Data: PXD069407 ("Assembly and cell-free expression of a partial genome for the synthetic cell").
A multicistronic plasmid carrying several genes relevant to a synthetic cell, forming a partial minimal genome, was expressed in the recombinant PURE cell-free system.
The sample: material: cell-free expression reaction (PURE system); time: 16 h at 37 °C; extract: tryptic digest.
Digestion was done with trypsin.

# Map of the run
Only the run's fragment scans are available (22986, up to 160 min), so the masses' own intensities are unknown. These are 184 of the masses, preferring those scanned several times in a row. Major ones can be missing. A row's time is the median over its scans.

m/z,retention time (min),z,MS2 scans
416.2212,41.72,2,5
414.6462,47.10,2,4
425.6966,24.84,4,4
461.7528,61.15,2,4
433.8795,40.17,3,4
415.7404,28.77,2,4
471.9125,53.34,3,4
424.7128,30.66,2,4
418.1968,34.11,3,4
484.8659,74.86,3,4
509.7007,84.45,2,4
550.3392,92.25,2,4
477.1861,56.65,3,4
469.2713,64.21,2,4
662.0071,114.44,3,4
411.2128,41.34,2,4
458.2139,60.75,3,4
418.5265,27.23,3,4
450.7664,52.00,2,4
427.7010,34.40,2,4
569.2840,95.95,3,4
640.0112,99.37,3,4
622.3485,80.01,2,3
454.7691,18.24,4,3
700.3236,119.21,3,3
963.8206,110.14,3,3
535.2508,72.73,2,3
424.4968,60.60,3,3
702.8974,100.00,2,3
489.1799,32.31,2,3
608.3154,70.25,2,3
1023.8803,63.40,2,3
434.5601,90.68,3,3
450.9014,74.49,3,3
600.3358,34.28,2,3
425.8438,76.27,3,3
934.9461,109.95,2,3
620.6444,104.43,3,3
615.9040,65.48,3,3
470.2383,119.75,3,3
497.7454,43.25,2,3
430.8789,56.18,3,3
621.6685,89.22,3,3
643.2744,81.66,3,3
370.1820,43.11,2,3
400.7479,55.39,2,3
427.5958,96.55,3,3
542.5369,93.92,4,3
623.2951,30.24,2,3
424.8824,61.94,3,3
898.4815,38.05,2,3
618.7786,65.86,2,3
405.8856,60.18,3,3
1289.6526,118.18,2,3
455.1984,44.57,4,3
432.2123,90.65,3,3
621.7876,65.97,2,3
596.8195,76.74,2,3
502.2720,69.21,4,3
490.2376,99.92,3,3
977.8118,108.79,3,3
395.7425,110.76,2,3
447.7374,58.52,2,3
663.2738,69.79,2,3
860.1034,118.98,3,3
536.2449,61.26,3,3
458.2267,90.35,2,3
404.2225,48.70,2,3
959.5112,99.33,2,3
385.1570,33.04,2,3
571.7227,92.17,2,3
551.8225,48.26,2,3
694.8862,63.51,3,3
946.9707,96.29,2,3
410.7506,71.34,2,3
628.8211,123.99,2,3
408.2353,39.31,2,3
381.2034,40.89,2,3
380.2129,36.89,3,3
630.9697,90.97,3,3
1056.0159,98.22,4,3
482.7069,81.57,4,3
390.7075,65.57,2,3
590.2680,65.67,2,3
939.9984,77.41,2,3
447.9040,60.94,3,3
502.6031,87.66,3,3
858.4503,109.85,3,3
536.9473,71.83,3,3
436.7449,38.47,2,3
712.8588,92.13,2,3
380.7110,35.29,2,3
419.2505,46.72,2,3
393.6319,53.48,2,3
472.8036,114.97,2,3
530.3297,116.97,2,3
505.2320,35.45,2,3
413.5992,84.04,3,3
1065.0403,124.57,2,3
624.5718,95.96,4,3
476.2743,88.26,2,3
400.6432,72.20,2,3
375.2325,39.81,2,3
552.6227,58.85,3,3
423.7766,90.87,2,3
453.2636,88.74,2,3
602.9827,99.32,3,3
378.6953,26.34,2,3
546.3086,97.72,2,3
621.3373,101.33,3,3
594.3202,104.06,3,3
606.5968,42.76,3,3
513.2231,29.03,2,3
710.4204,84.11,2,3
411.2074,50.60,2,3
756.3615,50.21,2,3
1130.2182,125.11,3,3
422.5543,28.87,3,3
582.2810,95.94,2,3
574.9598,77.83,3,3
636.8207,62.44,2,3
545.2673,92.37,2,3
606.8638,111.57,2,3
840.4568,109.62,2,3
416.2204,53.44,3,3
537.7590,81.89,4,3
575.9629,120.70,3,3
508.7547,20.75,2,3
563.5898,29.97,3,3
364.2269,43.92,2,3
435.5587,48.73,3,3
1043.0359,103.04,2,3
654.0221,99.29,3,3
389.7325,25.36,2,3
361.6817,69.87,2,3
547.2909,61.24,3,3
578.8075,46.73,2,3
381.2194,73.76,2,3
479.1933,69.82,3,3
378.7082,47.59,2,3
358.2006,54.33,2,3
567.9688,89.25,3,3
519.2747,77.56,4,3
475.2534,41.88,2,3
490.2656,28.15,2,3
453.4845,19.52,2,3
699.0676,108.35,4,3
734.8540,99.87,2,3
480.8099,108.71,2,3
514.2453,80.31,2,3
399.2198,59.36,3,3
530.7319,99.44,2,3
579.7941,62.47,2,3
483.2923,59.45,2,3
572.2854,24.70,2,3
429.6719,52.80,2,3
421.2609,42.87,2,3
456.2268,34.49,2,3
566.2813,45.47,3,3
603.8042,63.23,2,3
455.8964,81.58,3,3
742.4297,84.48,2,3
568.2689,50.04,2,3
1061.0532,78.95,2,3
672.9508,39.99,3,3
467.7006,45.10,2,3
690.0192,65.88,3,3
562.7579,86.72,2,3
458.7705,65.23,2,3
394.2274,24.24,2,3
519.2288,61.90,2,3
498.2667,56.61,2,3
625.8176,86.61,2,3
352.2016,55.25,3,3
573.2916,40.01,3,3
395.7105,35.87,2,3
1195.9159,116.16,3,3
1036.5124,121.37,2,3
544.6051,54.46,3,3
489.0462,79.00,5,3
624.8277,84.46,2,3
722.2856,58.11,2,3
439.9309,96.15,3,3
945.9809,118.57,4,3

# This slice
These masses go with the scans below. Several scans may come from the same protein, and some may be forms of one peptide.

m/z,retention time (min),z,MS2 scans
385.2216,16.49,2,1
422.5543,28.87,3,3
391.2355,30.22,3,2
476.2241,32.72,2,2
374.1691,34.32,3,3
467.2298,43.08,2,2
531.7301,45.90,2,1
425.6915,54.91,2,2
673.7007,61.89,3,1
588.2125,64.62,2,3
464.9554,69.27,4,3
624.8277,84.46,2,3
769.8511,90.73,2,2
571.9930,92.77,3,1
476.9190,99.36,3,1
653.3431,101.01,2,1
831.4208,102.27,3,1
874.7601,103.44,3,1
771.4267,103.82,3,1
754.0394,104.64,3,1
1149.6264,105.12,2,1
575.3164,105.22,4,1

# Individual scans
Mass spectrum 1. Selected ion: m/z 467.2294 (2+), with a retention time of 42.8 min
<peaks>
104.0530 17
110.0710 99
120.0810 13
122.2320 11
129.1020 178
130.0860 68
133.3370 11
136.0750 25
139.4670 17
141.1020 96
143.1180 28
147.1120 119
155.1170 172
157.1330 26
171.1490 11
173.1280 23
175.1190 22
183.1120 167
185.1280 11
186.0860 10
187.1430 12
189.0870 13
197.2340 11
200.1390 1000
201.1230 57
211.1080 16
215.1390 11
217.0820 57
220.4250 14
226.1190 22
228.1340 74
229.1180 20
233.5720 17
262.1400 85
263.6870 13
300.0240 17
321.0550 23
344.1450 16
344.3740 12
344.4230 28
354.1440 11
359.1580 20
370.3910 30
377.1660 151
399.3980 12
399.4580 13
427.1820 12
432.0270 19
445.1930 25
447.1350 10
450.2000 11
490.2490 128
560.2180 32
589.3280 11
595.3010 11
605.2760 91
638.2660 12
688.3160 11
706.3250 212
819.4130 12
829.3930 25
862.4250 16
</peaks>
Assigned peaks:
147.1120 → y1
262.1400 → y2
377.1660 → y3
490.2490 → y4
605.2760 → y5
706.3250 → y6
819.4130 → y7
228.1340 → b2
129.1020 → y1-H2O
130.0860 → y1-NH3
359.1580 → y3-H2O
688.3160 → y6-H2O
211.1080 → b2-NH3
427.1820 → b4-NH3
200.1390 → a2
187.1430 → IT-CO internal
189.0870 → TD-CO internal
201.1230 → DI-CO internal
215.1390 → IT internal
217.0820 → TD internal
229.1180 → DI internal
344.1450 → DID internal
445.1930 → TDID internal
Peptide matches:
#1 NITDIDDK, probability 99%

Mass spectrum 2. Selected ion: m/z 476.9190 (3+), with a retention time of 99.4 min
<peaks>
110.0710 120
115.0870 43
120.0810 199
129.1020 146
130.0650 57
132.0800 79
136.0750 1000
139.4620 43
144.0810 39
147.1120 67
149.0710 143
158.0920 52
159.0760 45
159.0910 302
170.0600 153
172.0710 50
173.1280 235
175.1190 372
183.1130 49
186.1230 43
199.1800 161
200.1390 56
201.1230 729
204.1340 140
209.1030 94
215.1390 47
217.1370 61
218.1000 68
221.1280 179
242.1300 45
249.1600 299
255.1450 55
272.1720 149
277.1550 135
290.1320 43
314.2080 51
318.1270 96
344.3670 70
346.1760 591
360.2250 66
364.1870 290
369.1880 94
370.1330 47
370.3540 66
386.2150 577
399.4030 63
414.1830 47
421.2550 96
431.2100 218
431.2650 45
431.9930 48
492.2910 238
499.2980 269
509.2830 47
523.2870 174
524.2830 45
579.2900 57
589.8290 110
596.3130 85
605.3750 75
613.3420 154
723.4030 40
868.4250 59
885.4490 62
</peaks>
Assigned peaks:
175.1190 → y1
272.1720 → y2
386.2150 → y3
499.2980 → y4
613.3420 → y5
885.4490 → y8
318.1270 → b2
431.2100 → b3
158.0920 → y1-NH3
255.1450 → y2-NH3
369.1880 → y3-NH3
596.3130 → y5-NH3
868.4250 → y8-NH3
290.1320 → a2
159.0910 → immonium W
Peptide matches:
#1 WMLITGNNLNPR, probability 99%

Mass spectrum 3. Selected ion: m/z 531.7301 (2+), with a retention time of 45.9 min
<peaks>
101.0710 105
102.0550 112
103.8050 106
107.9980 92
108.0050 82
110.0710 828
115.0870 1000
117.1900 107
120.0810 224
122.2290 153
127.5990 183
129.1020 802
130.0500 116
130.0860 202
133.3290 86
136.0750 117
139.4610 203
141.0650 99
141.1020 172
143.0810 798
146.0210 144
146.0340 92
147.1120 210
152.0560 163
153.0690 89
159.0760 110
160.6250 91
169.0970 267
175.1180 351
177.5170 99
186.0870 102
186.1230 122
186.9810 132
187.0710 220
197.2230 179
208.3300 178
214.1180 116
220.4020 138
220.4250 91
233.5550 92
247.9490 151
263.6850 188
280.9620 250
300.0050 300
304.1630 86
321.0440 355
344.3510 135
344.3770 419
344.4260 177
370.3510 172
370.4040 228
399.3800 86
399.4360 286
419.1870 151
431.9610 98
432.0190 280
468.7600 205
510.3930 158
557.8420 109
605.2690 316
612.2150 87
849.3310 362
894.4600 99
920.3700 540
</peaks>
Assigned peaks:
175.1180 → y1
304.1630 → y2
419.1870 → y3
605.2690 → y4
849.3310 → y6
920.3700 → y7
143.0810 → b2
214.1180 → b3
115.0870 → a2
186.1230 → a3
102.0550 → immonium E
Peptide matches:
#1 AAADEWDER, probability 99%

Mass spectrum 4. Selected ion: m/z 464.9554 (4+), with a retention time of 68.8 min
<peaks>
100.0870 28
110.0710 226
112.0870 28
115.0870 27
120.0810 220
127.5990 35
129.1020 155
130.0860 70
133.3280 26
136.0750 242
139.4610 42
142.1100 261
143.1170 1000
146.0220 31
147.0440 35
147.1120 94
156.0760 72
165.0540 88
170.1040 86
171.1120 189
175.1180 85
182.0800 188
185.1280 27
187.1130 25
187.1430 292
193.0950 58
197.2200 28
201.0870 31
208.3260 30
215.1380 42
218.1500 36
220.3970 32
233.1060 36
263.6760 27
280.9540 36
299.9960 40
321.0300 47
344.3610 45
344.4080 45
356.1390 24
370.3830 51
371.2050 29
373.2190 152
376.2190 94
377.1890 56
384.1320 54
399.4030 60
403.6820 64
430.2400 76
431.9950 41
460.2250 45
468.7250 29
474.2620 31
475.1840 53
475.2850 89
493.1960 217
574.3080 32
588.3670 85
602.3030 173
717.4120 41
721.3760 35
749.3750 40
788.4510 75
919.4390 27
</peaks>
Assigned peaks: -
Peptide matches: unassigned

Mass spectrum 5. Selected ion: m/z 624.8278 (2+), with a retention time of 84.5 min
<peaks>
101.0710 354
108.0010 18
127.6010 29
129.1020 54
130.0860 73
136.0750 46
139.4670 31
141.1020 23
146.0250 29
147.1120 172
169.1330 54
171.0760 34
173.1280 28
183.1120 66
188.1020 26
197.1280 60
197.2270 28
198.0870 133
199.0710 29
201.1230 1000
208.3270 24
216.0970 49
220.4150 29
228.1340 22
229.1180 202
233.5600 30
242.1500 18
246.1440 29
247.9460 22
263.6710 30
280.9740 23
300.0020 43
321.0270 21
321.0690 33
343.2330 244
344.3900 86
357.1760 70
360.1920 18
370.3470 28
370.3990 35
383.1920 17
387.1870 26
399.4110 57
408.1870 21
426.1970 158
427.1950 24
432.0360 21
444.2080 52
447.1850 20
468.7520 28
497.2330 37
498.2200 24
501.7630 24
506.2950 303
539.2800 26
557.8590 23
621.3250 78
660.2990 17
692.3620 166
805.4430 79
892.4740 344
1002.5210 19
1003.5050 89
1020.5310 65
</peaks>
Assigned peaks:
147.1120 → y1
343.2330 → y3
506.2950 → y4
621.3250 → y5
692.3620 → y6
805.4430 → y7
892.4740 → y8
1020.5310 → y9
229.1180 → b2
357.1760 → b3
444.2080 → b4
129.1020 → y1-H2O
130.0860 → y1-NH3
1002.5210 → y9-H2O
1003.5050 → y9-NH3
501.7630 → y9-H2O++
426.1970 → b4-H2O
539.2800 → b5-H2O
201.1230 → a2
169.1330 → PV-CO internal
188.1020 → QS-CO internal
197.1280 → PV internal
198.0870 → QS-H2O internal
216.0970 → QS internal
242.1500 → LQ internal
360.1920 → YPV internal
387.1870 → SIAD internal
447.1850 → ADYP internal
101.0710 → immonium Q
136.0750 → immonium Y
Peptide matches:
#1 DLQSIADYPVK, probability 99%

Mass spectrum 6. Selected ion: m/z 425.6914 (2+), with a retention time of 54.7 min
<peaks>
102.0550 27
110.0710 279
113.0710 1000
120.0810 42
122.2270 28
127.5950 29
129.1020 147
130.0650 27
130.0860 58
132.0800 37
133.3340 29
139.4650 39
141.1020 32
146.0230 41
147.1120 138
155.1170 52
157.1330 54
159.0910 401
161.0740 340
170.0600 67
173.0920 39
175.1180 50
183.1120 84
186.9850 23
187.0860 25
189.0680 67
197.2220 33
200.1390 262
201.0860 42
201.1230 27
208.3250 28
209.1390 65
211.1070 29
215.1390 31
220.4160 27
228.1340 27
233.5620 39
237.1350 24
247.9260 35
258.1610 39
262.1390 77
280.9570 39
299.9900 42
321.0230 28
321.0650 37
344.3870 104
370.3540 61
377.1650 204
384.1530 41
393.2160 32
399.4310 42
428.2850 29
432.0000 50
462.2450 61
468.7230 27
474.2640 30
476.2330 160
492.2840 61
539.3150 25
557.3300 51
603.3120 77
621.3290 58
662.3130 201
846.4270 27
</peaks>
Assigned peaks:
147.1120 → y1
262.1390 → y2
377.1650 → y3
476.2330 → y4
662.3130 → y5
189.0680 → b2
129.1020 → y1-H2O
130.0860 → y1-NH3
161.0740 → a2
159.0910 → immonium W
Peptide matches:
#1 GMWVDDK, probability 99%

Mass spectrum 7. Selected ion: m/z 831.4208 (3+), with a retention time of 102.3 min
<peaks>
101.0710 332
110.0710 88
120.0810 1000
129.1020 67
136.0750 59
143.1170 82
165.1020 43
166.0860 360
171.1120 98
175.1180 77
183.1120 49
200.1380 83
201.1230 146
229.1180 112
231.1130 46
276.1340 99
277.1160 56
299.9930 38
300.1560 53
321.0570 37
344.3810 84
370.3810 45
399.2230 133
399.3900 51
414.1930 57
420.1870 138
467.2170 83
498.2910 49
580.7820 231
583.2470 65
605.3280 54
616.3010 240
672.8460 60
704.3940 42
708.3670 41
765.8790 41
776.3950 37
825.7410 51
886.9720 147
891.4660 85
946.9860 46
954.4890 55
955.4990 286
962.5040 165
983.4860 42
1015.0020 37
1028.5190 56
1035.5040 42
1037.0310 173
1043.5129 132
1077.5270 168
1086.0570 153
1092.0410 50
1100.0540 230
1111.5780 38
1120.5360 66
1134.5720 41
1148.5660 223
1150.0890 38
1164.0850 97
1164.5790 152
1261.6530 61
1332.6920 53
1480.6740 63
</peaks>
Assigned peaks:
166.0860 → y1
891.4660 → y8
962.5040 → y9
1077.5270 → y10
1148.5660 → y11
1261.6530 → y12
1332.6920 → y13
886.9720 → y17++
955.4990 → y18++
1037.0310 → y19++
420.1870 → b4
583.2470 → b5
467.2170 → b8++
580.7820 → b10++
616.3010 → b11++
672.8460 → b12++
708.3670 → b13++
765.8790 → b14++
1015.0020 → b19++
1043.5129 → b20++
1100.0540 → b21++
1164.0850 → b22++
276.1340 → y2-H2O
277.1160 → y2-NH3
946.9860 → y18-NH3++
1028.5190 → y19-NH3++
825.7410 → precursor-NH3+++
143.1170 → GL-CO internal
171.1120 → GL internal
300.1560 → LAD internal
101.0710 → immonium Q
110.0710 → immonium H
120.0810 → immonium F
136.0750 → immonium Y
1164.5790 → b22++ M+1
Peptide matches:
#1 SGFQYHGRVQALADAAREAGLQF, probability 99%

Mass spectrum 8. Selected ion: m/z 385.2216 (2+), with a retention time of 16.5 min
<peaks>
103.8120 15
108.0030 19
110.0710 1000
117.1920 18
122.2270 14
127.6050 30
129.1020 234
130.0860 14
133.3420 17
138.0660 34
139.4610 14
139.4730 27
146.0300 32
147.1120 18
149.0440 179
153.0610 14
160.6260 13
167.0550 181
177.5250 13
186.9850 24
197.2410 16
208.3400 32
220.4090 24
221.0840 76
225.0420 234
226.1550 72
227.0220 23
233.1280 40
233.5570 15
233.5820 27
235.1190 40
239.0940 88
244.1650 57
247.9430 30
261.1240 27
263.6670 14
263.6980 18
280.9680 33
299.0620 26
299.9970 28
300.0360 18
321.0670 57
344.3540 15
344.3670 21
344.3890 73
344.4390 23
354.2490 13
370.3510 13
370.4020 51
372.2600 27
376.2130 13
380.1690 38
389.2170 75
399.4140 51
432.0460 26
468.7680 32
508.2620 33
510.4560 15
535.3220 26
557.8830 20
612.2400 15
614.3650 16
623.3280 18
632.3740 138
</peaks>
Assigned peaks:
147.1120 → y1
535.3220 → y5
632.3740 → y6
235.1190 → b2
623.3280 → b6
129.1020 → y1-H2O
130.0860 → y1-NH3
376.2130 → precursor-H2O++
389.2170 → GAFL internal
110.0710 → immonium H
Peptide matches:
#1 HPGAFLK, probability 70%

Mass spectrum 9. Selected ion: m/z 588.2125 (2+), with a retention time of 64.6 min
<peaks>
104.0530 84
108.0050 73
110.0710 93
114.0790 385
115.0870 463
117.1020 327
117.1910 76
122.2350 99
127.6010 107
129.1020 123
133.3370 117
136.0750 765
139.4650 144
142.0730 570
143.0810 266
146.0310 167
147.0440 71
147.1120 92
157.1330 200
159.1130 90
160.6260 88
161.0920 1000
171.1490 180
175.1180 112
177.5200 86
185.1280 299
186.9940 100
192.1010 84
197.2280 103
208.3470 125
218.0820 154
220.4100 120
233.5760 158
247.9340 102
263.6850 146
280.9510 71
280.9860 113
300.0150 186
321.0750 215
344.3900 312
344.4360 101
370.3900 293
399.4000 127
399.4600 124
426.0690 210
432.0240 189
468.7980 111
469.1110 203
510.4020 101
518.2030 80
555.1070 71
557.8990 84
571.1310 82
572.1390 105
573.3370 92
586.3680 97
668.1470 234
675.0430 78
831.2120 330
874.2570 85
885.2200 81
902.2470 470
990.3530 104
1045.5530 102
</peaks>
Assigned peaks: -
Peptide matches: no confident match

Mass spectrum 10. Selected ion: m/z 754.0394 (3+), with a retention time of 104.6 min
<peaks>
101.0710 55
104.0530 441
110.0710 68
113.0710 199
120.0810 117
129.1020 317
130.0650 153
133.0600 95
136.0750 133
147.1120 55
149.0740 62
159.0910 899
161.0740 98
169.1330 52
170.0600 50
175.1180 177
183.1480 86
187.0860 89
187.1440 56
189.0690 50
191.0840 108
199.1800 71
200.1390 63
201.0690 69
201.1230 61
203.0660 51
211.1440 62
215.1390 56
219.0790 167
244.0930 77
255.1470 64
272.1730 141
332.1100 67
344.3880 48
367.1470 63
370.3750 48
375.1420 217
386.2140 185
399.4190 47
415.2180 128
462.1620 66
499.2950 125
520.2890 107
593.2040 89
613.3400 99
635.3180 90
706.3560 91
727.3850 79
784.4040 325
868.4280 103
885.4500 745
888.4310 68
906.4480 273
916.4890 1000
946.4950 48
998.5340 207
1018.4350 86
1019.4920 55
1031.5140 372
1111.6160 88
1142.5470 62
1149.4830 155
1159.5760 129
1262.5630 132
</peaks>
Against scan 2, this peptide measures about 831.36 Da heavier. The peaks in common include scan 2's y1, y2, y3, y4, y5 and y8. Shifted by that mass: that scan's b2 to 1149.4830 (b9 here), b3 to 1262.5630 (b10 here).
Assigned peaks:
175.1180 → y1
272.1730 → y2
386.2140 → y3
499.2950 → y4
613.3400 → y5
727.3850 → y6
784.4040 → y7
885.4500 → y8
998.5340 → y9
1111.6160 → y10
189.0690 → b2
375.1420 → b3
1018.4350 → b8
1149.4830 → b9
1262.5630 → b10
255.1470 → y2-NH3
868.4280 → y8-NH3
706.3560 → y12-NH3++
161.0740 → a2
187.1440 → IT-CO internal
215.1390 → IT internal
104.0530 → immonium M
159.0910 → immonium W
Peptide matches:
#1 GMWVDDKWMLITGNNLNPR, probability 99%
Likely interfering peptide: MSMQDPIADMLTR/2 at m/z 754.85, with b2 219.0790, y4 520.2890, b5 593.2040, y5 635.3180, y8 916.4890, y9 1031.5140, y10 1159.5760

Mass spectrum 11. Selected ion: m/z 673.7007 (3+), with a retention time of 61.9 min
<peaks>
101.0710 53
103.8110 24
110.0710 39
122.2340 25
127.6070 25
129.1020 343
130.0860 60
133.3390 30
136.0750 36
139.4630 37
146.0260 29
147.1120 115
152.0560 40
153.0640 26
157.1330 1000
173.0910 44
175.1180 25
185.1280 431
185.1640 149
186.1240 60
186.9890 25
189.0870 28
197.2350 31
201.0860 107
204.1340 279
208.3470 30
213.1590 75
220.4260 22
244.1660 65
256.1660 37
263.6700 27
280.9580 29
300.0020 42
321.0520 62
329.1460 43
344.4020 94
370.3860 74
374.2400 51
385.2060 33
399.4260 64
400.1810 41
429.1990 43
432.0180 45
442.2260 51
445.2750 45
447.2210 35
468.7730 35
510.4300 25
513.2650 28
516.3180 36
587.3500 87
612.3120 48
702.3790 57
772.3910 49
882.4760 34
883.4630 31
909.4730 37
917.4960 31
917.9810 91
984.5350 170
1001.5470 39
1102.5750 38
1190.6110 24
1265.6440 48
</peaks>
Assigned peaks:
147.1120 → y1
204.1340 → y2
374.2400 → y4
445.2750 → y5
516.3180 → y6
587.3500 → y7
702.3790 → y8
1001.5470 → y11
1102.5750 → y12
1265.6440 → y13
882.4760 → y17++
917.9810 → y18++
185.1280 → b2
256.1660 → b3
385.2060 → b4
513.2650 → b5
917.4960 → b8
129.1020 → y1-H2O
130.0860 → y1-NH3
186.1240 → y2-H2O
909.4730 → y18-NH3++
157.1330 → a2
173.0910 → AE-CO internal
201.0860 → AE internal
329.1460 → AEQ internal
442.2260 → IAEQ internal
101.0710 → immonium Q
136.0750 → immonium Y
Peptide matches:
#1 AIAEQLKYTGNKDAAAAVGK, probability 99%

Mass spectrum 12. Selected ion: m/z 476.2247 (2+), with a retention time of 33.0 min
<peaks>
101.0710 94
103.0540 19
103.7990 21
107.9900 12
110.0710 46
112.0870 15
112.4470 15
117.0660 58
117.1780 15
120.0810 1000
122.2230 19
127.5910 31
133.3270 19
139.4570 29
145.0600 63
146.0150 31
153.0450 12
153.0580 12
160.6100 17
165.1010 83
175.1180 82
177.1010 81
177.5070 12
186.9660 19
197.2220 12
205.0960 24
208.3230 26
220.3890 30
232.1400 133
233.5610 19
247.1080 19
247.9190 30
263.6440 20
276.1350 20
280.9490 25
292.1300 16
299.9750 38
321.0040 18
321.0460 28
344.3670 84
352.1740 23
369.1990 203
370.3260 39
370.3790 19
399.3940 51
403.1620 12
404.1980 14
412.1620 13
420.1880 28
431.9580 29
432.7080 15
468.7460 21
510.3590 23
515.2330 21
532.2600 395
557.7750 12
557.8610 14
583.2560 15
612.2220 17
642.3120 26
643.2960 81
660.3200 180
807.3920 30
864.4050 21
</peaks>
Assigned peaks:
175.1180 → y1
232.1400 → y2
369.1990 → y3
532.2600 → y4
660.3200 → y5
807.3920 → y6
404.1980 → y6++
864.4050 → y7
432.7080 → y7++
145.0600 → b2
292.1300 → b3
420.1880 → b4
583.2560 → b5
352.1740 → y3-NH3
515.2330 → y4-NH3
643.2960 → y5-NH3
403.1620 → b4-NH3
117.0660 → a2
177.1010 → GF-CO internal
205.0960 → GF internal
276.1350 → FQ internal
101.0710 → immonium Q
110.0710 → immonium H
112.0870 → immonium R-NH3
120.0810 → immonium F
Peptide matches:
#1 SGFQYHGR, probability 99%

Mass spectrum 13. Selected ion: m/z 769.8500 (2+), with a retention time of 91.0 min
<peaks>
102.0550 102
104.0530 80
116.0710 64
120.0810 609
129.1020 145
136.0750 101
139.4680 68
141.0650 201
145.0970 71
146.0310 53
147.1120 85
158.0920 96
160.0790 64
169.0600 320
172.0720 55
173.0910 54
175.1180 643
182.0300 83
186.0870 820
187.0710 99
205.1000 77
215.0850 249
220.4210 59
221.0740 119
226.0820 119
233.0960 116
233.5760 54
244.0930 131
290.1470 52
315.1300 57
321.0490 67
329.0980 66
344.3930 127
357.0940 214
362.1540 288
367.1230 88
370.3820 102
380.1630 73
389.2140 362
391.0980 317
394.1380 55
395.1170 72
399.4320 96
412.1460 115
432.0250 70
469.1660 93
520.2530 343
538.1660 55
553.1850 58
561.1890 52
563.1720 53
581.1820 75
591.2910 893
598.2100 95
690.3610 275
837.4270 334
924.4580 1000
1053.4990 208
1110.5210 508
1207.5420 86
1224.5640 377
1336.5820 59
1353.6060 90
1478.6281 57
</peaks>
Assigned peaks:
175.1180 → y1
290.1470 → y2
389.2140 → y3
520.2530 → y4
591.2910 → y5
690.3610 → y6
837.4270 → y7
924.4580 → y8
1053.4990 → y9
1110.5210 → y10
1224.5640 → y11
1353.6060 → y12
186.0870 → b2
315.1300 → b3
1207.5420 → y11-NH3
1336.5820 → y12-NH3
169.0600 → b2-NH3
412.1460 → b4-NH3
469.1660 → b5-NH3
598.2100 → b6-NH3
158.0920 → a2
172.0720 → NG internal
187.0710 → GE internal
226.0820 → NE-H2O internal
244.0930 → NE internal
102.0550 → immonium E
104.0530 → immonium M
120.0810 → immonium F
Peptide matches:
#1 ANENGESFVAMVDR, probability 99%

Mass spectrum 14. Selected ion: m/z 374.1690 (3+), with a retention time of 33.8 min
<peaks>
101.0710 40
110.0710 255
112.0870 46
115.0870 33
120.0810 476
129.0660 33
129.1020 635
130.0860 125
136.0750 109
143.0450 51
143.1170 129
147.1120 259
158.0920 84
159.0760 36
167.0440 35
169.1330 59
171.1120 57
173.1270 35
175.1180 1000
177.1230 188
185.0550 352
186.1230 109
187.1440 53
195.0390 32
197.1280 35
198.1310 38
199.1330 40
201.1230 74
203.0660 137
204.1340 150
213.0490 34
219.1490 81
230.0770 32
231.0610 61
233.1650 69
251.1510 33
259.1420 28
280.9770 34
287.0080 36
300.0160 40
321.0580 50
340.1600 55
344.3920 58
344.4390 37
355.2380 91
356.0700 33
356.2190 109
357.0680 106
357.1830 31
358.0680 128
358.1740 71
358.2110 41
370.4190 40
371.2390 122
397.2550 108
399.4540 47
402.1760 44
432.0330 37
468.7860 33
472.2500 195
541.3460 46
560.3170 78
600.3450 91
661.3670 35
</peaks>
Assigned peaks:
147.1120 → y1
397.2550 → y3
199.1330 → y3++
560.3170 → y4
661.3670 → y5
259.1420 → y6+++
231.0610 → b2
129.1020 → y1-H2O
130.0860 → y1-NH3
213.0490 → b2-H2O
203.0660 → a2
110.0710 → immonium H
136.0750 → immonium Y
Peptide matches:
#1 DDDNTYHLK, probability 99%

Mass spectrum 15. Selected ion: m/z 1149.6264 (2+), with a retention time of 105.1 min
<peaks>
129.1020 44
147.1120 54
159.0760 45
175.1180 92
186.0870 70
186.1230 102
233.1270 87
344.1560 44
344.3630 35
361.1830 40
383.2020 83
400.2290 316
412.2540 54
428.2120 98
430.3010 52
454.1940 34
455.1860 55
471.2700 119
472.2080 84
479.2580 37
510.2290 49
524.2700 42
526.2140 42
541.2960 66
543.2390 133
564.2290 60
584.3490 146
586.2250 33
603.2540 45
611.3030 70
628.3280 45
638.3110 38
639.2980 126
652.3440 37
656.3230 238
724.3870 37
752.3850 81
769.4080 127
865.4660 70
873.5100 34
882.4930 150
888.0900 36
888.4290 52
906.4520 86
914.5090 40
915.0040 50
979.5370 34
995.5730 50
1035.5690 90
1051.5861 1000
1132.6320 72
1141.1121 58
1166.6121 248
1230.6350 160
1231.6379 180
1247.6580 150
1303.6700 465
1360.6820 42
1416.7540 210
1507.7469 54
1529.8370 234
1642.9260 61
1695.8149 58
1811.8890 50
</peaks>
Assigned peaks:
175.1180 → y1
400.2290 → y3
471.2700 → y4
584.3490 → y5
1051.5861 → y9
1166.6121 → y10
1303.6700 → y11
652.3440 → y11++
1416.7540 → y12
1529.8370 → y13
1642.9260 → y14
1035.5690 → y18++
656.3230 → b6
769.4080 → b7
882.4930 → b8
995.5730 → b9
1132.6320 → b10
1247.6580 → b11
383.2020 → y3-NH3
638.3110 → b6-H2O
639.2980 → b6-NH3
752.3850 → b7-NH3
865.4660 → b8-NH3
1230.6350 → b11-NH3
628.3280 → a6
1141.1121 → precursor-NH3++
186.0870 → NA internal
412.2540 → NAIL internal
428.2120 → LENA internal
479.2580 → LIHD internal
1231.6379 → b11-NH3 M+1
Peptide matches:
#1 LDLENAILIHDPQLELAPQR, probability 99%

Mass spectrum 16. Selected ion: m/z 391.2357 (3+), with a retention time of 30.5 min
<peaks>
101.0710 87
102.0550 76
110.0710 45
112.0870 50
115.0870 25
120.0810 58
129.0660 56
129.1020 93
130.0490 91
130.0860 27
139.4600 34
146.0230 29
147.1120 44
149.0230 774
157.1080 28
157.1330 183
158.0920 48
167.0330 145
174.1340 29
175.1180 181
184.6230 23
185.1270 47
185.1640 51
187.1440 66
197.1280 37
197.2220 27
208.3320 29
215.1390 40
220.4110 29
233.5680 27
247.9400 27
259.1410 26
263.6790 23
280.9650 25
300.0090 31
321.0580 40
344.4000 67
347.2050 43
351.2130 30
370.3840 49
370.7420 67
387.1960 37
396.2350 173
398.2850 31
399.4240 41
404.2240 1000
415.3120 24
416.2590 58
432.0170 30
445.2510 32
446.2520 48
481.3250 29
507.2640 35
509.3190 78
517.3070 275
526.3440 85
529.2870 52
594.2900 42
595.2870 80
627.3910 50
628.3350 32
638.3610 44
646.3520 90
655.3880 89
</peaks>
Assigned peaks:
175.1180 → y1
347.2050 → y3
404.2240 → y4
517.3070 → y5
646.3520 → y6
398.2850 → b3
526.3440 → b4
263.6790 → b4++
655.3880 → b5
157.1080 → y1-H2O
158.0920 → y1-NH3
259.1410 → y2-NH3
387.1960 → y4-NH3
628.3350 → y6-H2O
509.3190 → b4-NH3
638.3610 → b5-NH3
627.3910 → a5
101.0710 → immonium Q
102.0550 → immonium E
112.0870 → immonium R-NH3
Peptide matches:
#1 RKLQELGATR, probability 99%

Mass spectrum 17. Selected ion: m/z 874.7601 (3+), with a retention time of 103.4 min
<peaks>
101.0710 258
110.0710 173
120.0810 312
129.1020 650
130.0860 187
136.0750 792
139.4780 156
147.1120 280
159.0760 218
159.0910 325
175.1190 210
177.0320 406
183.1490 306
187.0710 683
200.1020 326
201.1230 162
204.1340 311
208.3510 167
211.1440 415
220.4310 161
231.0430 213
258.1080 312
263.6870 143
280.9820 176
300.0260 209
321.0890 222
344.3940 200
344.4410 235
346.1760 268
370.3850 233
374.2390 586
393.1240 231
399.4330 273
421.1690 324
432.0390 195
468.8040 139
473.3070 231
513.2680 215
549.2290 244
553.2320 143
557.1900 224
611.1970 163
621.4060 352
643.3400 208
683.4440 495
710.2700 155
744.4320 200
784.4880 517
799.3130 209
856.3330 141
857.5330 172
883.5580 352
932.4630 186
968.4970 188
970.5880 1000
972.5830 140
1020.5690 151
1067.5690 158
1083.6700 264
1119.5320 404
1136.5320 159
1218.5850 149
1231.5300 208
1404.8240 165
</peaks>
Assigned peaks:
147.1120 → y1
204.1340 → y2
374.2390 → y4
473.3070 → y5
683.4440 → y7
784.4880 → y8
883.5580 → y9
970.5880 → y10
1083.6700 → y11
187.0710 → b2
258.1080 → b3
421.1690 → b4
549.2290 → b5
129.1020 → y1-H2O
130.0860 → y1-NH3
159.0760 → a2
183.1490 → PL-CO internal
201.1230 → LS internal
211.1440 → PL internal
101.0710 → immonium Q
120.0810 → immonium F
136.0750 → immonium Y
Peptide matches:
#1 DAAYQFQGDADNDQLSVTPLVGLGK, probability 75%

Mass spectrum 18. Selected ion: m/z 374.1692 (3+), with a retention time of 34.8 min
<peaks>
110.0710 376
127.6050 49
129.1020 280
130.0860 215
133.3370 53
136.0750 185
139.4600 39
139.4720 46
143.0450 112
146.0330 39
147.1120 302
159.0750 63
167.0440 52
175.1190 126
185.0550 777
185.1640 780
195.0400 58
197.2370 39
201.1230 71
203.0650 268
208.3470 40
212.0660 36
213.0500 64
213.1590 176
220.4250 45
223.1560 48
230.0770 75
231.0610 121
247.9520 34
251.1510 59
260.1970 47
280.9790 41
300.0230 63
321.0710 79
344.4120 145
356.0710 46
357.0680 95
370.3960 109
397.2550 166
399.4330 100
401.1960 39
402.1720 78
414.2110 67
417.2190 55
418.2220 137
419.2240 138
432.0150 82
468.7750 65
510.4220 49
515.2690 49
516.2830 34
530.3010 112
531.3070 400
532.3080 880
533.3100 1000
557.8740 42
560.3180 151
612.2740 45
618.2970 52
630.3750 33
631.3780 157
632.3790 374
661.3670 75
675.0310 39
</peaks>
Same precursor as scan 14. Shared peaks include scan 14's b2, y1, y3, y4 and y5.
Assigned peaks:
147.1120 → y1
260.1970 → y2
397.2550 → y3
560.3180 → y4
661.3670 → y5
231.0610 → b2
129.1020 → y1-H2O
130.0860 → y1-NH3
213.0500 → b2-H2O
203.0650 → a2
414.2110 → YHL internal
110.0710 → immonium H
136.0750 → immonium Y
Peptide matches:
#1 DDDNTYHLK, probability 99%

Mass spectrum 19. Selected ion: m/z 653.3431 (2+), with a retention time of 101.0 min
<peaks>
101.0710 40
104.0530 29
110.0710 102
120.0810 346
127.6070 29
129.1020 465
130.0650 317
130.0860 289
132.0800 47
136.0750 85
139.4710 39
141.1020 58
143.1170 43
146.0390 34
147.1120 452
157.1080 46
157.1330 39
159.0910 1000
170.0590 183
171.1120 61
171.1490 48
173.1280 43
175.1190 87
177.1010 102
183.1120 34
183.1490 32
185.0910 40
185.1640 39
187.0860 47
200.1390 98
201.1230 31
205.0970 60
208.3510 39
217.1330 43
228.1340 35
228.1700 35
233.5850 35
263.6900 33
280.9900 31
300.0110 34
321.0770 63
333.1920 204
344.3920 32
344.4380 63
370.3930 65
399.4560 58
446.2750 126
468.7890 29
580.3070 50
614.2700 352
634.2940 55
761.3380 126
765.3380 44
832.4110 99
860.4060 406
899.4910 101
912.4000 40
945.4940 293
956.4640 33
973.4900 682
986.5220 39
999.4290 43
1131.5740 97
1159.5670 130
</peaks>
Assigned peaks:
147.1120 → y1
333.1920 → y2
446.2750 → y3
614.2700 → b5
761.3380 → b6
860.4060 → b7
973.4900 → b8
1159.5670 → b9
129.1020 → y1-H2O
130.0860 → y1-NH3
956.4640 → b8-NH3
832.4110 → a7
945.4940 → a8
1131.5740 → a9
104.0530 → immonium M
120.0810 → immonium F
159.0910 → immonium W
Peptide matches:
#1 RNPMDFVLWK, probability 99%

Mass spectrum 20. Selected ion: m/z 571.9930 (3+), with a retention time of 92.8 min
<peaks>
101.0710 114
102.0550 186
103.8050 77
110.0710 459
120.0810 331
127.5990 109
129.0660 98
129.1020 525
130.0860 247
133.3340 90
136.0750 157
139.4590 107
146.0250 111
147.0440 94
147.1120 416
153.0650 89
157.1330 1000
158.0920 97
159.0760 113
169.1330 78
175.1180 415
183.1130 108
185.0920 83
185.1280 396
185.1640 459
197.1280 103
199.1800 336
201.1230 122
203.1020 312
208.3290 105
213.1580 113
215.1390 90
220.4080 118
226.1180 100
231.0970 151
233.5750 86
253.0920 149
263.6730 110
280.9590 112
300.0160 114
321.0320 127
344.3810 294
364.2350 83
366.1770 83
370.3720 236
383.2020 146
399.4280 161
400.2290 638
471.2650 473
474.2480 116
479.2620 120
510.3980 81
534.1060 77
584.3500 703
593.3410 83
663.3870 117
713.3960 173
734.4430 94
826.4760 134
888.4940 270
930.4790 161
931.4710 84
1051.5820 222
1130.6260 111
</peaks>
Against scan 15, this peptide measures about 584.28 Da lighter. Shared peaks include scan 15's y1, y3, y4, y5 and y9. Moved by the same mass: scan 15's b7 to 185.1280 (b2 here), b11 to 663.3870 (b6 here).
Assigned peaks:
175.1180 → y1
400.2290 → y3
471.2650 → y4
584.3500 → y5
713.3960 → y6
826.4760 → y7
1051.5820 → y9
185.1280 → b2
663.3870 → b6
888.4940 → b8
1130.6260 → b10
158.0920 → y1-NH3
383.2020 → y3-NH3
157.1330 → a2
226.1180 → PQ internal
253.0920 → HD internal
364.2350 → LIH internal
366.1770 → IHD internal
479.2620 → LIHD internal
101.0710 → immonium Q
102.0550 → immonium E
110.0710 → immonium H
Peptide matches:
#1 AILIHDPQLELAPQR, probability 99%

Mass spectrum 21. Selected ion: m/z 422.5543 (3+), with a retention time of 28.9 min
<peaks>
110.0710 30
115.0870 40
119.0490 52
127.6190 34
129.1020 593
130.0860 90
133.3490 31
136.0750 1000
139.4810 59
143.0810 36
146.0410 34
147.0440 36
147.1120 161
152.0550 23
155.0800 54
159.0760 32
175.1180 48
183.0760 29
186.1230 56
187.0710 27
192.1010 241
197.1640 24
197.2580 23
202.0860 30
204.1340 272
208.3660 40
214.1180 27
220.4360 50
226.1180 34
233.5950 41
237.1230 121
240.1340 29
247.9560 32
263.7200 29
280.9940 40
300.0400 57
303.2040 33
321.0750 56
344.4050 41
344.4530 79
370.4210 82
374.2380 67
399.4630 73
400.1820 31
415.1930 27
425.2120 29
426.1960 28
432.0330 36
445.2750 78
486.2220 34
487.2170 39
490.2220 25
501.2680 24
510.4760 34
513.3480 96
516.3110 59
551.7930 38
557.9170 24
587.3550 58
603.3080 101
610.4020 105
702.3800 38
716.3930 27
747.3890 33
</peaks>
Compared with scan 11, this peptide measures about 753.44 Da lighter. The peaks in common include that scan's y1, y2, y4, y5, y6, y7 and y8.
Assigned peaks:
147.1120 → y1
204.1340 → y2
303.2040 → y3
374.2380 → y4
445.2750 → y5
516.3110 → y6
587.3550 → y7
702.3800 → y8
501.2680 → y11++
551.7930 → y12++
129.1020 → y1-H2O
130.0860 → y1-NH3
186.1230 → y2-H2O
237.1230 → a2
115.0870 → AA-CO internal
143.0810 → AA internal
159.0760 → TG internal
187.0710 → DA internal
214.1180 → AAA internal
415.1930 → GNKD internal
136.0750 → immonium Y
Peptide matches:
#1 YTGNKDAAAAVGK, probability 99%

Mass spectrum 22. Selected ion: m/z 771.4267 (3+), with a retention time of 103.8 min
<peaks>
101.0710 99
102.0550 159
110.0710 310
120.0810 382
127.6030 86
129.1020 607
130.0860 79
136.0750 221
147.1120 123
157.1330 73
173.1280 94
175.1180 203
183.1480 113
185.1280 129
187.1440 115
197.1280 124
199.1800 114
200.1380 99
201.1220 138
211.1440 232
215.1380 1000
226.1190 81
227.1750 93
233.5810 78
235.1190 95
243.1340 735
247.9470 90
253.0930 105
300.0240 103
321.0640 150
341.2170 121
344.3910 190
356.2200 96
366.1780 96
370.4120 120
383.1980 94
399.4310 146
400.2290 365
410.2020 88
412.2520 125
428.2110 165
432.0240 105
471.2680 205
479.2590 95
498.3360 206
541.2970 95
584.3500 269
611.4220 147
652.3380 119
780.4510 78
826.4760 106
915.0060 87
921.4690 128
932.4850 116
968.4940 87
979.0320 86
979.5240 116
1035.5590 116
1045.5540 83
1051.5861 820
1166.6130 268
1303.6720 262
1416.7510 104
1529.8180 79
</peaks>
Assigned peaks: -
Peptide matches: unknown

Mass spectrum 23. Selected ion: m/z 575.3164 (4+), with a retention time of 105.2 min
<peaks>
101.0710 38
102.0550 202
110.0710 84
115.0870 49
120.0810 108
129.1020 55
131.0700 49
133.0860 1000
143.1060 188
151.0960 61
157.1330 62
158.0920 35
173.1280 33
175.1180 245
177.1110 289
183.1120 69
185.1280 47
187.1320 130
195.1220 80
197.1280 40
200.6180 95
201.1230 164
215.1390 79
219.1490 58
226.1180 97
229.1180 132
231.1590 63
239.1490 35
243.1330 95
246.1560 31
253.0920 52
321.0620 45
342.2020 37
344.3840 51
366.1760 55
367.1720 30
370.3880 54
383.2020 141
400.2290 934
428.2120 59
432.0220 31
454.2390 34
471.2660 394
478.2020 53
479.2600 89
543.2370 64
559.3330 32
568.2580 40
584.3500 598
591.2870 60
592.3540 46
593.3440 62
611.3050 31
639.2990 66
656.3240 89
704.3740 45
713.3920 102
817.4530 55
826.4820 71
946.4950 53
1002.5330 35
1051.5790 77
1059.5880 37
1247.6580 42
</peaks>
Same neutral mass as scan 15, in a different charge state and at about the same time. Shared peaks include that scan's b6, b11, y1, y3, y4, y5 and y9.
Assigned peaks:
175.1180 → y1
400.2290 → y3
200.6180 → y3++
471.2660 → y4
584.3500 → y5
713.3920 → y6
826.4820 → y7
1051.5790 → y9
229.1180 → b2
342.2020 → b3
656.3240 → b6
1247.6580 → b11
158.0920 → y1-NH3
383.2020 → y3-NH3
454.2390 → y4-NH3
568.2580 → b5-NH3
639.2990 → b6-NH3
201.1230 → a2
157.1330 → AI-CO internal
185.1280 → AI internal
215.1390 → LE-CO internal
226.1180 → PQ internal
243.1330 → LE internal
253.0920 → HD internal
366.1760 → IHD internal
428.2120 → LENA internal
478.2020 → HDPQ internal
479.2600 → LIHD internal
101.0710 → immonium Q
102.0550 → immonium E
110.0710 → immonium H
Peptide matches:
#1 LDLENAILIHDPQLELAPQR, probability 99%

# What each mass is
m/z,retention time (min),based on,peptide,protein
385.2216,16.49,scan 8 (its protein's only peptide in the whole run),HPGAFLK (uncertain),"shiA, if the peptide is right (rests on one peptide)"
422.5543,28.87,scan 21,YTGNKDAAAAVGK,rplR
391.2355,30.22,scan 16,RKLQELGATR,rplR
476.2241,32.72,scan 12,SGFQYHGR,rplR
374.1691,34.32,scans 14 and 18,DDDNTYHLK,pssA
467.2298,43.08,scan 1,NITDIDDK,cysS
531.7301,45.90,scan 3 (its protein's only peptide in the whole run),AAADEWDER,msyB (rests on one peptide)
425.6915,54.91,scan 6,GMWVDDK,pssA
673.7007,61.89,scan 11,AIAEQLKYTGNKDAAAAVGK,rplR
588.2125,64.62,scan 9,no label,-
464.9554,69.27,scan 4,no label,-
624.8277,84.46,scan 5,DLQSIADYPVK,pssA
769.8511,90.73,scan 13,ANENGESFVAMVDR,cysS
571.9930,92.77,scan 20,AILIHDPQLELAPQR,pssA
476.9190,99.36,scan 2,WMLITGNNLNPR,pssA
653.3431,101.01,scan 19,RNPMDFVLWK,cysS
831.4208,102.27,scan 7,SGFQYHGRVQALADAAREAGLQF,rplR
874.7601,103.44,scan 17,DAAYQFQGDADNDQLSVTPLVGLGK (uncertain),-
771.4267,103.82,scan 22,no label,-
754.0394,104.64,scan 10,GMWVDDKWMLITGNNLNPR,pssA
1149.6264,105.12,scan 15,LDLENAILIHDPQLELAPQR,pssA
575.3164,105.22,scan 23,LDLENAILIHDPQLELAPQR,pssA

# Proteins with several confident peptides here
- Scans 1, 13 and 19: 3 peptides of Cysteine--tRNA ligase (cysS, P21888, Escherichia coli). These scans cover residues 66-73, 78-91 and 176-185 of its 461 residues.
- Scans 2, 5, 6, 10, 14, 15, 18, 20 and 23: 7 peptides of CDP-diacylglycerol--serine O-phosphatidyltransferase PssA (pssA, P23830, Escherichia coli). These scans cover residues 351-378, 382-401 and 420-430 of its 451 residues.
- Scans 7, 11, 12, 16 and 21: 5 peptides of Large ribosomal subunit protein uL18 (rplR, P0C020, Escherichia coli). These scans cover residues 16-25, 57-76 and 95-117 of its 117 residues.